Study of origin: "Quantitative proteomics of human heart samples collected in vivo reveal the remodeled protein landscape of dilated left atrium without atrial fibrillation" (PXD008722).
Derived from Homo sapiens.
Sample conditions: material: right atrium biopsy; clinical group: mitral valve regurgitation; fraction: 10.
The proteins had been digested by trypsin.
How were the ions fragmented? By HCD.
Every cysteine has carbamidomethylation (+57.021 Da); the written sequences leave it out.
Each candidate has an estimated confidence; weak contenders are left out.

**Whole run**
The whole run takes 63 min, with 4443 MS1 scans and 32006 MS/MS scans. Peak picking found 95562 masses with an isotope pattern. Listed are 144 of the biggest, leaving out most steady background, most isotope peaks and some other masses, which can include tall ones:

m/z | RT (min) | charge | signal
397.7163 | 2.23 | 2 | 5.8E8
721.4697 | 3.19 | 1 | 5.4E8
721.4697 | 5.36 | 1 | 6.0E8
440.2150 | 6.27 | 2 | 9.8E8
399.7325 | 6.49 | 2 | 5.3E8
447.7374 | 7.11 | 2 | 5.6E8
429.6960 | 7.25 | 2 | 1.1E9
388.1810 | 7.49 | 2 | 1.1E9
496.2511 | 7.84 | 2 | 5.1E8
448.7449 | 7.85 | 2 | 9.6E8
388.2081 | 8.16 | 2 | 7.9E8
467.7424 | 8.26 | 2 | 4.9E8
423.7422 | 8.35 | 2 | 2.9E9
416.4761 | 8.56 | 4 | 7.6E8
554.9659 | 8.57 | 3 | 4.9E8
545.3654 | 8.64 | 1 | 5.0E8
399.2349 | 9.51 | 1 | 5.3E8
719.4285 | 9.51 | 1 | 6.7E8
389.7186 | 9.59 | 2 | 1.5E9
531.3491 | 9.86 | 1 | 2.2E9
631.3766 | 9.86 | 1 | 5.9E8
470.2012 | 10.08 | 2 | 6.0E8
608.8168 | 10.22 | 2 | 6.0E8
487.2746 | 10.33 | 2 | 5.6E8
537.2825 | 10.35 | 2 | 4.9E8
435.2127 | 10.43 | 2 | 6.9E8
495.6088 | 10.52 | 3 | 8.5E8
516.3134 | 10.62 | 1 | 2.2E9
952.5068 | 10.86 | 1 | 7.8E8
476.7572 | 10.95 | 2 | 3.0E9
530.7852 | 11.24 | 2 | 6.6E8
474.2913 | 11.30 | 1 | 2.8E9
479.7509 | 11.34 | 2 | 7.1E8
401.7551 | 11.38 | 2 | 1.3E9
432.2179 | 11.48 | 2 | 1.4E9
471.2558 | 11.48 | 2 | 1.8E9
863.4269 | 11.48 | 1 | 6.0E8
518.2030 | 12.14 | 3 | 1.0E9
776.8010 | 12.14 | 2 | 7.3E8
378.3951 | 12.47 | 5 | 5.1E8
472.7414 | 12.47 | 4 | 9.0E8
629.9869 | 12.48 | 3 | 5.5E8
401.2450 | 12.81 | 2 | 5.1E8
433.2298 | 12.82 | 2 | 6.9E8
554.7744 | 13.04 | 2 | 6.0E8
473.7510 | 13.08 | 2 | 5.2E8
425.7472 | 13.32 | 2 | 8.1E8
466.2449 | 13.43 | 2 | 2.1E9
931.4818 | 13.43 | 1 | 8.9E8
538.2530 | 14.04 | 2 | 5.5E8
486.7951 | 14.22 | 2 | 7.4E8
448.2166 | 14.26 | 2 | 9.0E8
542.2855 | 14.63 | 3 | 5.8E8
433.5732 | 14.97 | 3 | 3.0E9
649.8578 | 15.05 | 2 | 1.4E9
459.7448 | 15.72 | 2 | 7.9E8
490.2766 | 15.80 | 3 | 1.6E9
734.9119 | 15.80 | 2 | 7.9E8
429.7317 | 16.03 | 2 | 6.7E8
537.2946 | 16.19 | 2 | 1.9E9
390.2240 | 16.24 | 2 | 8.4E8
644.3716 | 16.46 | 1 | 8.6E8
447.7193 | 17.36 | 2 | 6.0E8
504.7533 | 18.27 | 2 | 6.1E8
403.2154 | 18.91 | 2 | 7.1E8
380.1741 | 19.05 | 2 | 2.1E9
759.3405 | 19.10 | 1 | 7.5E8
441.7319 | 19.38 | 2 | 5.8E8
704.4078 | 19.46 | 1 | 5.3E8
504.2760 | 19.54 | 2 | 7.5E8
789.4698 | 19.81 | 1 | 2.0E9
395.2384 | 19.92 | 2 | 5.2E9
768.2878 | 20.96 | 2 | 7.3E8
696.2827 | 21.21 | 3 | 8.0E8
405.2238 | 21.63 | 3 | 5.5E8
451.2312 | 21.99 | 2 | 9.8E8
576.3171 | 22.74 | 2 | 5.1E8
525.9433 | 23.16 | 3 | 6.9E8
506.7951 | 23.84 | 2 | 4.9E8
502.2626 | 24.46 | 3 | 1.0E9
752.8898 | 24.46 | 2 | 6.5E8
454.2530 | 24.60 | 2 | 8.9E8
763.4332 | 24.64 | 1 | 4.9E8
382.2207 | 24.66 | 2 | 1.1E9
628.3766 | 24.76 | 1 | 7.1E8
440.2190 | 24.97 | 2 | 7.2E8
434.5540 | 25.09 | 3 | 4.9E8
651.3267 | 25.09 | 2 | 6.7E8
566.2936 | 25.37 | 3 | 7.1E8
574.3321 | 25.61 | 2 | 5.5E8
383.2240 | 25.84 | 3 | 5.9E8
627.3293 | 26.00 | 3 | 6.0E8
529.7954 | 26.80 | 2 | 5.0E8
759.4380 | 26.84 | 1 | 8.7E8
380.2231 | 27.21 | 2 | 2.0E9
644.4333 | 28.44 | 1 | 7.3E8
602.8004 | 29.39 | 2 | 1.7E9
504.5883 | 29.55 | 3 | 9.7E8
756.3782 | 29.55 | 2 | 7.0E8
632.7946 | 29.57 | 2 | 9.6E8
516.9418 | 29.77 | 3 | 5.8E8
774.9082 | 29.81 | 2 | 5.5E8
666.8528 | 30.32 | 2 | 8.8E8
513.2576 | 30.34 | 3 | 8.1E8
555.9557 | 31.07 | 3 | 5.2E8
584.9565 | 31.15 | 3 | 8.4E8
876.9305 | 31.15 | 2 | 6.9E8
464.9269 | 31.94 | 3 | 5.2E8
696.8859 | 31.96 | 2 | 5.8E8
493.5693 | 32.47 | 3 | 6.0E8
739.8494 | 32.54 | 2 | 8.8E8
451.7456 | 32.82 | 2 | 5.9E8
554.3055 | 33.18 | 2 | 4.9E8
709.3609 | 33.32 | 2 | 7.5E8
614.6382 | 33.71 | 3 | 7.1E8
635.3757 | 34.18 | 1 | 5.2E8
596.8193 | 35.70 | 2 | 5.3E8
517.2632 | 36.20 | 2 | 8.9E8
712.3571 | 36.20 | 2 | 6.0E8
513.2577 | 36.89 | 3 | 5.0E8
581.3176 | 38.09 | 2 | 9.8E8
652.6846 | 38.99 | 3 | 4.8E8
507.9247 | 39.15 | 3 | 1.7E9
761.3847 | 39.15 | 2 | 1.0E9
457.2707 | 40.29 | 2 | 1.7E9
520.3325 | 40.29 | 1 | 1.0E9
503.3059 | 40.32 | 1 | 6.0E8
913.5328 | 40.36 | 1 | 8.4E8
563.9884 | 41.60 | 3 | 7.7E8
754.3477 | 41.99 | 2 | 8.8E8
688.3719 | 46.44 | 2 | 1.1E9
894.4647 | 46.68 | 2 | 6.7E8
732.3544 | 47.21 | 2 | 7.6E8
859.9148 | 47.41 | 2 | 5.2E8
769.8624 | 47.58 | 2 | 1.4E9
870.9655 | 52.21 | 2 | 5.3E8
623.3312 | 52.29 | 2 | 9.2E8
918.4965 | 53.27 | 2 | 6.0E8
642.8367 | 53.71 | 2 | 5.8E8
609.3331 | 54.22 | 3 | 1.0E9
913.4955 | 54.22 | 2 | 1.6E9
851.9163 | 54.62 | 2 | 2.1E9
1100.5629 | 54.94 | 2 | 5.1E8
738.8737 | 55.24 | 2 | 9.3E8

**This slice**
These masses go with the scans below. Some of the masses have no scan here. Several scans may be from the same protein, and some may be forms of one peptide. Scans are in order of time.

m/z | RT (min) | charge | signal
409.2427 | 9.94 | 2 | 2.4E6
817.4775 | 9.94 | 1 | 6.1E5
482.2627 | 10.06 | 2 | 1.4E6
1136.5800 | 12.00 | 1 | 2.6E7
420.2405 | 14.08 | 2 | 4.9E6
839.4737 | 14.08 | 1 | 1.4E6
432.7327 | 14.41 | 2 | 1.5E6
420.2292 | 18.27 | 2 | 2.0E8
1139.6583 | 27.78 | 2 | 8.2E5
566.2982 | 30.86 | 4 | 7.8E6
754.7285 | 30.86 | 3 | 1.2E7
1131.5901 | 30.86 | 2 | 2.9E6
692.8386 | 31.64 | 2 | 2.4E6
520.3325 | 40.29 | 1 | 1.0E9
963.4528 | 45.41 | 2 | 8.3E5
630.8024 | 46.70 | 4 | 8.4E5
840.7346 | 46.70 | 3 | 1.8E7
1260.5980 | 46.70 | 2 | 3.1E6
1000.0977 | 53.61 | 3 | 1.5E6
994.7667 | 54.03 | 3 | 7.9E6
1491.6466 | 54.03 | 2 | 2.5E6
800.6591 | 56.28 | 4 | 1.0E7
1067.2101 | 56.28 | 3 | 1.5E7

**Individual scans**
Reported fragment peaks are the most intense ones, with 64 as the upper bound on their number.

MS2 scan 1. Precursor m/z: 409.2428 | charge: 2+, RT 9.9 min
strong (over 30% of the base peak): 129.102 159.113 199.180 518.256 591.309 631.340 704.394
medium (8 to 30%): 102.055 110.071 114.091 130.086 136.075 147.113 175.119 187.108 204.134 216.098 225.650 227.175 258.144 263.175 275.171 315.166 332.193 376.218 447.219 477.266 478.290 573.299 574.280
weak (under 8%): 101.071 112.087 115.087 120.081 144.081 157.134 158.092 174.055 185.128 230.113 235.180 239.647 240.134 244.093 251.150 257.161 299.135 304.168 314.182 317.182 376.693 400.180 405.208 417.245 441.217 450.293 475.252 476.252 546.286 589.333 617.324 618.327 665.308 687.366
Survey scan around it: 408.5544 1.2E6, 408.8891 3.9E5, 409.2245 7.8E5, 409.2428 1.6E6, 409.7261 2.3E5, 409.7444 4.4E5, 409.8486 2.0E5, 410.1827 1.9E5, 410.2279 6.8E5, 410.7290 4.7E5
Proposed peptide: LLNTTQK (confidence 99%)
From: Dystonin (DST, Q03001)
Explained peaks: imm. Q 101.07, y1-H2O 129.10, y1-NH3 130.09, y1 147.11, a2 199.18, b2 227.18, y2-H2O 257.16, y2-NH3 258.14, y2 275.17, y3 376.22, y4 477.27, y5-H2O 573.30, y5-NH3 574.28, y5 591.31, y6-NH3 687.37, y6 704.39

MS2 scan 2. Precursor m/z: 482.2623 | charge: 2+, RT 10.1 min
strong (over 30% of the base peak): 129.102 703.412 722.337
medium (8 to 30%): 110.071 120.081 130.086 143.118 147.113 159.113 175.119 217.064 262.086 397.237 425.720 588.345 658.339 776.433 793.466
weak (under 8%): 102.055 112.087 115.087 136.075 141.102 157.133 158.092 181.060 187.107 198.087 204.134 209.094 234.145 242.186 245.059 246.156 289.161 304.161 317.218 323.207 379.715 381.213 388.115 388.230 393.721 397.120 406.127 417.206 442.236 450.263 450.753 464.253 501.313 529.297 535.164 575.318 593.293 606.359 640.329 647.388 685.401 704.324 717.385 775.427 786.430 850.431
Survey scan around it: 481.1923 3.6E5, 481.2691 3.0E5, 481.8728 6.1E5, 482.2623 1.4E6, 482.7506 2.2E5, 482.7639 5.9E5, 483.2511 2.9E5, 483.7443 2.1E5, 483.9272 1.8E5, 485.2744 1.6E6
Proposed peptide: LKEEM[+15.9949]LGK (confidence 99%)
From: Tetratricopeptide repeat protein 1 (TTC1, Q99614)
Explained peaks: imm. E 102.06, y1-H2O 129.10, y1-NH3 130.09, y1 147.11, y2-NH3 187.11, y2 204.13, b2 242.19, y3 317.22, EEM[+15.9949]-H2O internal 388.12, y7-CH4SO++ 393.72, EEM[+15.9949] internal 406.13, y7-NH3++ 417.21, y7++ 425.72, prec-CH4SO++ 450.26, y4 464.25, y5-CH4SO 529.30, y5 593.29, y6-CH4SO 658.34, y6-H2O 704.32, y6 722.34, y7-CH4SO 786.43, y7 850.43

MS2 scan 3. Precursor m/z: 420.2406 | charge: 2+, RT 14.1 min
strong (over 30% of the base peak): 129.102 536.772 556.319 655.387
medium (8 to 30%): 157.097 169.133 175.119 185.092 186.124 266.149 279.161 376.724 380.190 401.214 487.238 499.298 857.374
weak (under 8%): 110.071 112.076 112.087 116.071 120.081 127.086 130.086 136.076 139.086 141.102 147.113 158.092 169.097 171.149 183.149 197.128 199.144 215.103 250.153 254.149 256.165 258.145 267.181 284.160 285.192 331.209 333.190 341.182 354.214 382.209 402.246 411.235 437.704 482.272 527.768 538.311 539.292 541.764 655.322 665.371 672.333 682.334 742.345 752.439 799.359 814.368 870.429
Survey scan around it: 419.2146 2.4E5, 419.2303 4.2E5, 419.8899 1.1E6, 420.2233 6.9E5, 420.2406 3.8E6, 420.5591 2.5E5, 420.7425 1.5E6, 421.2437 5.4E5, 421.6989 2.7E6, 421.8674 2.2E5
Proposed peptide: SPVGPAGVR (confidence 99%)
From: Proline-rich basic protein 1 (PROB1, E7EW31)
Explained peaks: imm. R-NH3 112.09, PA-CO internal 141.10, a2 157.10, y1-NH3 158.09, PA internal 169.10, PV-CO internal 169.13, y1 175.12, b2 185.09, PV internal 197.13, y5++ 250.15, PVG internal 254.15, a3 256.17, b3-H2O 266.15, b3 284.16, y3 331.21, b4 341.18, y8++ 376.72, y4 402.25, prec-H2O++ 411.24, y5-NH3 482.27, y5 499.30, y6-NH3 539.29, y6 556.32, y7 655.39, y8 752.44

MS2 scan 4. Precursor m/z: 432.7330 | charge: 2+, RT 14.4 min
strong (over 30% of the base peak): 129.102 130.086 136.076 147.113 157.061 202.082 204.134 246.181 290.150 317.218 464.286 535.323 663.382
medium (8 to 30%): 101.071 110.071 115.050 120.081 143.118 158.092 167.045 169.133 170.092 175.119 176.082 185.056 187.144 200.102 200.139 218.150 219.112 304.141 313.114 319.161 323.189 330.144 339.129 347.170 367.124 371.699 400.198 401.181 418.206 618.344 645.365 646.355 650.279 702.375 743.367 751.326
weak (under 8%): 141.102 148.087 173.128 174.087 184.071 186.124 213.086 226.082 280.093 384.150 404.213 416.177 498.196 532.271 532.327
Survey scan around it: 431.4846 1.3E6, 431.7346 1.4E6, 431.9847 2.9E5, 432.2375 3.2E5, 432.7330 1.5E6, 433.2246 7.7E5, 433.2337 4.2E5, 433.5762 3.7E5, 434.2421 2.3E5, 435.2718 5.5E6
Proposed peptide: SNQAFAVK (confidence 99%)
From: Ribosomal protein S6 kinase alpha-5 (RPS6KA5, O75582)
Explained peaks: imm. Q 101.07, imm. F 120.08, y1-H2O 129.10, y1-NH3 130.09, y1 147.11, a2 174.09, b2-H2O 184.07, b2-NH3 185.06, QA internal 200.10, b2 202.08, AF internal 219.11, y2 246.18, AFA internal 290.15, b3-NH3 313.11, y3 317.22, b3 330.14, QAF internal 347.17, b4-NH3 384.15, b4 401.18, QAFA internal 418.21, y4 464.29, y5 535.32, y6-NH3 646.36, y6 663.38

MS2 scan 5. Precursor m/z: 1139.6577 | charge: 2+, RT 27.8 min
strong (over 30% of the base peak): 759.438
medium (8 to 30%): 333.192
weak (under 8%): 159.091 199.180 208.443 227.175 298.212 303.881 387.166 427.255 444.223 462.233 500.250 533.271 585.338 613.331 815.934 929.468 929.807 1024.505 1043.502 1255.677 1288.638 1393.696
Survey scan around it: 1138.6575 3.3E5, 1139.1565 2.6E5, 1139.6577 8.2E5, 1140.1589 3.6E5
Proposed peptide: not identified

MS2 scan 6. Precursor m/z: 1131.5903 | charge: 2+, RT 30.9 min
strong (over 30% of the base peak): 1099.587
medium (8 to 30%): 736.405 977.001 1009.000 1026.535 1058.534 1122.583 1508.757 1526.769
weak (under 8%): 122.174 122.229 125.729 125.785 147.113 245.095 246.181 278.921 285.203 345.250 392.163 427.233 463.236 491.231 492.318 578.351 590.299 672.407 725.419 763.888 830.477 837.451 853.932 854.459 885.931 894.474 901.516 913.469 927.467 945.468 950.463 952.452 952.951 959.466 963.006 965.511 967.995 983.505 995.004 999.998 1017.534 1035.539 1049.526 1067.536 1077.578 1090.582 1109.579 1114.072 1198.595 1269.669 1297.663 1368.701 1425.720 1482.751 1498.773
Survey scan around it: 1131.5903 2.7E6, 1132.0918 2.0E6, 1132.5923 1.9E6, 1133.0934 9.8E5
Proposed peptide: KRGHVFEESQVAGTPM[+15.9949]FVVK (confidence 99%)
From: Elongation factor 2 (EEF2, P13639)
Explained peaks: y1 147.11, y2 246.18, b2 285.20, y3 345.25, PM[+15.9949]F internal 392.16, PM[+15.9949]FV internal 491.23, y4 492.32, b5 578.35, PM[+15.9949]FVV internal 590.30, y6-CH4SO 672.41, b6 725.42, y6 736.41, b14++ 763.89, y8-CH4SO 830.48, y7 837.45, b7 854.46, b16++ 885.93, y8 894.47, y9-CH4SO 901.52, b17-H2O++ 950.46, b17++ 959.47, y9 965.51, b8 983.51, b18-H2O++ 1000.00, b18++ 1009.00, y19-CH4SO++ 1035.54, b19-H2O++ 1049.53, b19++ 1058.53, y19++ 1067.54, prec-CH4SO++ 1099.59, prec-H2O++ 1122.58, b10 1198.60, a11 1269.67, b11 1297.66, b12 1368.70, b13 1425.72, a14 1498.77, b14-H2O 1508.76, b14 1526.77

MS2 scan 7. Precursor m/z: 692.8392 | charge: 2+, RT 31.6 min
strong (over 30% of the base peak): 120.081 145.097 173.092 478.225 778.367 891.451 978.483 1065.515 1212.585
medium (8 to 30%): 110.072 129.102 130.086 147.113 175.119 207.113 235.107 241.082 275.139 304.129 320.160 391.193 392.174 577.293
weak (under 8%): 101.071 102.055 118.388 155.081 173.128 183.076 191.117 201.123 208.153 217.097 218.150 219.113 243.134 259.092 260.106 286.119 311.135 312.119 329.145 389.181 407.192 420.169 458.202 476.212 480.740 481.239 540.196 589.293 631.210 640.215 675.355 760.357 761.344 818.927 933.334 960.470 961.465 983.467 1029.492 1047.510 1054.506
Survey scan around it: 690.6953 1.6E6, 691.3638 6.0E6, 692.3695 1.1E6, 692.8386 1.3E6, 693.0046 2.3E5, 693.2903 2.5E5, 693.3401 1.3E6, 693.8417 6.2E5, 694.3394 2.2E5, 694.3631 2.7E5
Proposed peptide: TAFSSLSNVSSER (confidence 99%)
From: Dystonin (DST, Q03001)
Explained peaks: imm. E 102.06, imm. F 120.08, a2 145.10, b2-H2O 155.08, b2 173.09, SL-CO internal 173.13, y1 175.12, AF-CO internal 191.12, SL internal 201.12, FS-CO internal 207.11, FS-H2O internal 217.10, AF internal 219.11, FS internal 235.11, b3 320.16, b4-H2O 389.18, y3 391.19, b4 407.19, b5-H2O 476.21, y4 478.23, y9-H2O++ 480.74, y9-H2O++ isotope 481.24, y5 577.29, b6-H2O 589.29, y7-H2O 760.36, y7-NH3 761.34, y7 778.37, y8 891.45, y9-H2O 960.47, y9-NH3 961.47, y9 978.48, y10-H2O 1047.51, y10 1065.52, y11 1212.59

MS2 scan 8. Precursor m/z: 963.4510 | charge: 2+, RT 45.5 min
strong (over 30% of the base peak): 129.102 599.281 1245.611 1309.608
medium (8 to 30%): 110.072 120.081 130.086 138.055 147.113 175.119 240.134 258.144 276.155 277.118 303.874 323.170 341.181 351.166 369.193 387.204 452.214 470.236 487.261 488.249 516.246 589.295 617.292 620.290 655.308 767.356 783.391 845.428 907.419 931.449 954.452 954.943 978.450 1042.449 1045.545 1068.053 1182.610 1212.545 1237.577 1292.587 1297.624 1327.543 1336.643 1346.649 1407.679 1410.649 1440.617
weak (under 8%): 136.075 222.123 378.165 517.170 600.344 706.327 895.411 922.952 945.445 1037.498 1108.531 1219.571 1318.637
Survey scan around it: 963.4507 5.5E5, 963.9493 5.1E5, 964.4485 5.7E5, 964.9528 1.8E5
Proposed peptide: [-17.0265]-QKFETPGIM[+15.9949]QFTNEEK (confidence 99%)
From: 2-oxoglutarate dehydrogenase complex component E1 (OGDH, Q02218)
Explained peaks: imm. F 120.08, y1-H2O 129.10, y1-NH3 130.09, y1 147.11, b2-H2O 222.12, b2 240.13, y2-H2O 258.14, y2 276.16, FE internal 277.12, b3-H2O 369.19, FET internal 378.17, b3 387.20, a4 488.25, b4 516.25, a5 589.30, b5-H2O 599.28, b5 617.29, y5 620.29, y11++ 655.31, y6 767.36, y7 895.41, prec-CH4SO++ 931.45, prec-H2O++ 954.45, prec-NH3++ 954.94, y8-CH4SO 978.45, y8 1042.45, y10 1212.55, y11-CH4SO 1245.61, y11-NH3 1292.59, y11 1309.61, y12-CH4SO 1346.65, y12 1410.65

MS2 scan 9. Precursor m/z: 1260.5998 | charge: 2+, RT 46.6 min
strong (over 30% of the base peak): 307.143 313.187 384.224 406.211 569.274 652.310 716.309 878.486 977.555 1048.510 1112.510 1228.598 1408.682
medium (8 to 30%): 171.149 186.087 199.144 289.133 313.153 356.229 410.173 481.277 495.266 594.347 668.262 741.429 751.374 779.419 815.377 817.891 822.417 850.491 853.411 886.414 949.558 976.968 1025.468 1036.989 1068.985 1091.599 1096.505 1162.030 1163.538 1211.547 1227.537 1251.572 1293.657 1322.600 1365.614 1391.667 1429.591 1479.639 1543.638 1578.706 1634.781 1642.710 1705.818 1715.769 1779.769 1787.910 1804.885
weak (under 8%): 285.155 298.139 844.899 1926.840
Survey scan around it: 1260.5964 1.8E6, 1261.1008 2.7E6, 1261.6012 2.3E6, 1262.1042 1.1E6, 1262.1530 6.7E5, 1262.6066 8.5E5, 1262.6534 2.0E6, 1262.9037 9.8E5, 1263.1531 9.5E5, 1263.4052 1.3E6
Proposed peptide: VVNAPIFHVNSDDPEAVM[+15.9949]YVCK (confidence 99%)
From: 2-oxoglutarate dehydrogenase complex component E1 (OGDH, Q02218)
Explained peaks: a2 171.15, NA internal 186.09, b2 199.14, VNA internal 285.16, y2-H2O 289.13, PEA internal 298.14, y2 307.14, b3 313.19, a4 356.23, b4 384.22, y3 406.21, VM[+15.9949]Y internal 410.17, b5 481.28, y4 569.27, y5-CH4SO 652.31, y5 716.31, b7 741.43, y6-CH4SO 751.37, y6 815.38, b15++ 817.89, y7-CH4SO 822.42, b16-NH3++ 844.90, a8 850.49, b16++ 853.41, b8 878.49, y7 886.41, a9 949.56, b9 977.56, y18-CH4SO++ 1036.99, y9-CH4SO 1048.51, y18++ 1068.99, b10 1091.60, y9 1112.51, y10-CH4SO 1163.54, y10 1227.54, prec-CH4SO++ 1228.60, b12 1293.66, b13-NH3 1391.67, b13 1408.68, y12 1429.59, y13-CH4SO 1479.64, y13 1543.64, y14-CH4SO 1578.71, b15 1634.78, y14 1642.71, b16 1705.82, y15-CH4SO 1715.77, y15 1779.77, b17 1804.89, y16 1926.84

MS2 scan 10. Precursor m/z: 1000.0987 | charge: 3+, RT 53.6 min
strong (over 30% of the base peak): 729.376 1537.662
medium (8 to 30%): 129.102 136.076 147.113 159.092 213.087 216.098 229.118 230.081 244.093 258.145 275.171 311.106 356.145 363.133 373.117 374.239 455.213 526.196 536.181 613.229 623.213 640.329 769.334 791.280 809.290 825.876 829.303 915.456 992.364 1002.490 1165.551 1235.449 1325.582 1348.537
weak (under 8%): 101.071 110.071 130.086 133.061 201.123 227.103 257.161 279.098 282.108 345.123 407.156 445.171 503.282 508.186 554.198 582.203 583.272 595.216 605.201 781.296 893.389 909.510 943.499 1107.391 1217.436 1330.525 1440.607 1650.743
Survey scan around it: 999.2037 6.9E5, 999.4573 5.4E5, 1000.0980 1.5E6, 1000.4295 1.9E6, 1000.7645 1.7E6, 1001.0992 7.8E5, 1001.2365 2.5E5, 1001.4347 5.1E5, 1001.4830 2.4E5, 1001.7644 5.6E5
Proposed peptide: SQM[+15.9949]YSTDYDQILPDCYSWPEEVQK (confidence 99%)
From: NADP-dependent malic enzyme (ME1, P48163)
Explained peaks: imm. Q 101.07, y1-H2O 129.10, y1-NH3 130.09, imm. Y 136.08, y1 147.11, imm. W 159.09, EV-CO internal 201.12, PD internal 213.09, b2 216.10, PE internal 227.10, EV internal 229.12, DQ internal 244.09, y2-H2O 257.16, y2-NH3 258.15, y2 275.17, DY internal 279.10, M[+15.9949]Y internal 311.11, b3-H2O 345.12, PEE internal 356.15, b3 363.13, PDC internal 373.12, y3 374.24, YDQ internal 407.16, PEEV internal 455.21, y4 503.28, b4-H2O 508.19, b4 526.20, PDCY internal 536.18, PEEVQ internal 583.27, b5-H2O 595.22, b5 613.23, PDCYS internal 623.21, y6 729.38, y12++ 769.33, PDCYSW internal 809.29, y13++ 825.88, b7 829.30, y7 915.46, b8 992.36, y8 1002.49, b9 1107.39, y9 1165.55, b10-H2O 1217.44, b10 1235.45, y10 1325.58, b11-H2O 1330.53, b11 1348.54, y11 1440.61, y12 1537.66, y13 1650.74

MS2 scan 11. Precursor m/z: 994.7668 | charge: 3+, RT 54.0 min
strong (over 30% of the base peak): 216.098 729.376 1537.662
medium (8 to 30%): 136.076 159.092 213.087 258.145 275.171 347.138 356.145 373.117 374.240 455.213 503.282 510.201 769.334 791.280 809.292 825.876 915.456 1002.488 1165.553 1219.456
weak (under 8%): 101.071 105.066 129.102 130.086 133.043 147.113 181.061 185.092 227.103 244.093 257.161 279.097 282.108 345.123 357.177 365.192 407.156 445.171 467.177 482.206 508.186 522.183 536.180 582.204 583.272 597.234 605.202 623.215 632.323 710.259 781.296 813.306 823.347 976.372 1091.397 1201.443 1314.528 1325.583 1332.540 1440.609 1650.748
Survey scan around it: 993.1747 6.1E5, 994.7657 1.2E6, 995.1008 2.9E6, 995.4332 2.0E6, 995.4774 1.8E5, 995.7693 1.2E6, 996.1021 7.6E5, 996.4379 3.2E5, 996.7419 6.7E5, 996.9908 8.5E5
Relative to scan 10, this peptide measures about 16.00 Da lighter. Shared peaks include that scan's y8, y9, y10, y11, y12, y12++, y13 and y13++. Moved by the same mass: scan 10's b3 to 347.14, b4 to 510.20, b5 to 597.23, b7 to 813.31, b8 to 976.37.
Proposed peptide: SQMYSTDYDQILPDCYSWPEEVQK (confidence 99%)
From: NADP-dependent malic enzyme (ME1, P48163)
Explained peaks: imm. Q 101.07, y1-H2O 129.10, y1-NH3 130.09, imm. C(cam) 133.04, imm. Y 136.08, y1 147.11, imm. W 159.09, PD-CO internal 185.09, PD internal 213.09, b2 216.10, PE internal 227.10, DQ internal 244.09, y2-H2O 257.16, y2-NH3 258.15, y2 275.17, DY internal 279.10, b3 347.14, PEE internal 356.15, DQI internal 357.18, y6++ 365.19, PDC internal 373.12, y3 374.24, YDQ internal 407.16, PEEV internal 455.21, YSTD internal 467.18, a4 482.21, y4 503.28, b4 510.20, DYDQ internal 522.18, PDCY internal 536.18, PEEVQ internal 583.27, b5 597.23, PDCYS internal 623.22, y5 632.32, y6 729.38, y12++ 769.33, PDCYSW internal 809.29, b7 813.31, y13++ 825.88, y7 915.46, b8 976.37, y8 1002.49, b9 1091.40, y9 1165.55, b10-H2O 1201.44, b10 1219.46, b11-H2O 1314.53, y10 1325.58, b11 1332.54, y11 1440.61, y12 1537.66, y13 1650.75

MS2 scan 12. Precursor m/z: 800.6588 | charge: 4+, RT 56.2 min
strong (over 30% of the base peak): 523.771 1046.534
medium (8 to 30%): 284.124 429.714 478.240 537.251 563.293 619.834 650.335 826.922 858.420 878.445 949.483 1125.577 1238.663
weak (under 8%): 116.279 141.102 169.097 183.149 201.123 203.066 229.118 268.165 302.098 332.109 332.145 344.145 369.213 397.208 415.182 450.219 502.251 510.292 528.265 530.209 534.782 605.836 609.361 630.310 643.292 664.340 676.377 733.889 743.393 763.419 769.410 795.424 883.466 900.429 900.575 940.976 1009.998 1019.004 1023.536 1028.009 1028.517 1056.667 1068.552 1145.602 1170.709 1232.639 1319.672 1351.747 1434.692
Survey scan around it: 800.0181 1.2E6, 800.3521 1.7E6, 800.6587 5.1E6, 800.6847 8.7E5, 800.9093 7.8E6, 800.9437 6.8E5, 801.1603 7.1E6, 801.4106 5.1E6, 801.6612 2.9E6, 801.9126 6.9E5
Proposed peptide: GHHVAQLDPLGILDADLDSSVPADIISSTDK (confidence 99%)
From: 2-oxoglutarate dehydrogenase complex component E1 (OGDH, Q02218)
Explained peaks: PA-CO internal 141.10, PA internal 169.10, IS internal 201.12, DS internal 203.07, LD internal 229.12, PLG internal 268.17, PAD internal 284.12, DAD internal 302.10, b3 332.15, DLD internal 344.15, PADI internal 397.21, LDAD internal 415.18, b8++ 429.71, y4 450.22, b9++ 478.24, b5 502.25, PADII internal 510.29, y10++ 523.77, b10++ 534.78, y5 537.25, b11++ 563.29, PLGILD internal 609.36, b12++ 619.83, b6 630.31, y6 650.34, b13++ 676.38, b14++ 733.89, b7 743.39, y7 763.42, b15++ 769.41, b16++ 826.92, b8 858.42, y8 878.45, b17++ 883.47, b18++ 940.98, y9 949.48, b20-H2O++ 1019.00, b20++ 1028.01, y10-H2O 1028.52, y10 1046.53, b10 1068.55, b11 1125.58, y11 1145.60, y12 1232.64, b12 1238.66, y13 1319.67, b13 1351.75, y14 1434.69

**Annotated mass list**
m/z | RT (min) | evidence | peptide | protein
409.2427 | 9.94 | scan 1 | LLNTTQK | DST
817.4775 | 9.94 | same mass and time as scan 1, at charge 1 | LLNTTQK | DST
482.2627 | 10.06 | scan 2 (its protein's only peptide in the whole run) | LKEEM[+15.9949]LGK | TTC1 (rests on one peptide)
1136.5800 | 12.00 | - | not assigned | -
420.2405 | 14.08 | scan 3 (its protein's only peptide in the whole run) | SPVGPAGVR | PROB1 (rests on one peptide)
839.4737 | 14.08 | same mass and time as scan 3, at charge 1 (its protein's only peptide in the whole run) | SPVGPAGVR | PROB1 (rests on one peptide)
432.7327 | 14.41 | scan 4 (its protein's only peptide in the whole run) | SNQAFAVK | RPS6KA5 (rests on one peptide)
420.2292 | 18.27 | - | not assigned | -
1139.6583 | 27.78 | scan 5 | not assigned | -
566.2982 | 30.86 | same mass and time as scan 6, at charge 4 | KRGHVFEESQVAGTPM[+15.9949]FVVK | EEF2
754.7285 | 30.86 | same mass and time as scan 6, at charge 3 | KRGHVFEESQVAGTPM[+15.9949]FVVK | EEF2
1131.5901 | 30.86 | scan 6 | KRGHVFEESQVAGTPM[+15.9949]FVVK | EEF2
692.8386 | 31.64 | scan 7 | TAFSSLSNVSSER | DST
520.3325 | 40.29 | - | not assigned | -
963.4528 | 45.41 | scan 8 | [-17.0265]-QKFETPGIM[+15.9949]QFTNEEK | OGDH
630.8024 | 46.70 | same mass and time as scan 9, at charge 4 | VVNAPIFHVNSDDPEAVM[+15.9949]YVCK | OGDH
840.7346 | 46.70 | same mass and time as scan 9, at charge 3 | VVNAPIFHVNSDDPEAVM[+15.9949]YVCK | OGDH
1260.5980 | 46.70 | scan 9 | VVNAPIFHVNSDDPEAVM[+15.9949]YVCK | OGDH
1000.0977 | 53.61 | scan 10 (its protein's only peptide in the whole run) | SQM[+15.9949]YSTDYDQILPDCYSWPEEVQK | ME1 (rests on one peptide)
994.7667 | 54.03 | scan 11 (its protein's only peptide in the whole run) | SQMYSTDYDQILPDCYSWPEEVQK | ME1 (rests on one peptide)
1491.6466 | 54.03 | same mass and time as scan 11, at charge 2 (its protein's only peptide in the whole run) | SQMYSTDYDQILPDCYSWPEEVQK | ME1 (rests on one peptide)
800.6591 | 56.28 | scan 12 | GHHVAQLDPLGILDADLDSSVPADIISSTDK | OGDH
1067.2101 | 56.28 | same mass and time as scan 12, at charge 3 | GHHVAQLDPLGILDADLDSSVPADIISSTDK | OGDH

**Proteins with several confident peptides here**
- Scans 1 and 7: 2 peptides of Dystonin (DST, Q03001). These scans cover residues 3484-3496 and 3600-3606 of its 7570 residues.
- Scans 8, 9 and 12: 3 peptides of 2-oxoglutarate dehydrogenase complex component E1 (OGDH, Q02218). These scans cover residues 141-171, 236-251 and 467-488 of its 1023 residues.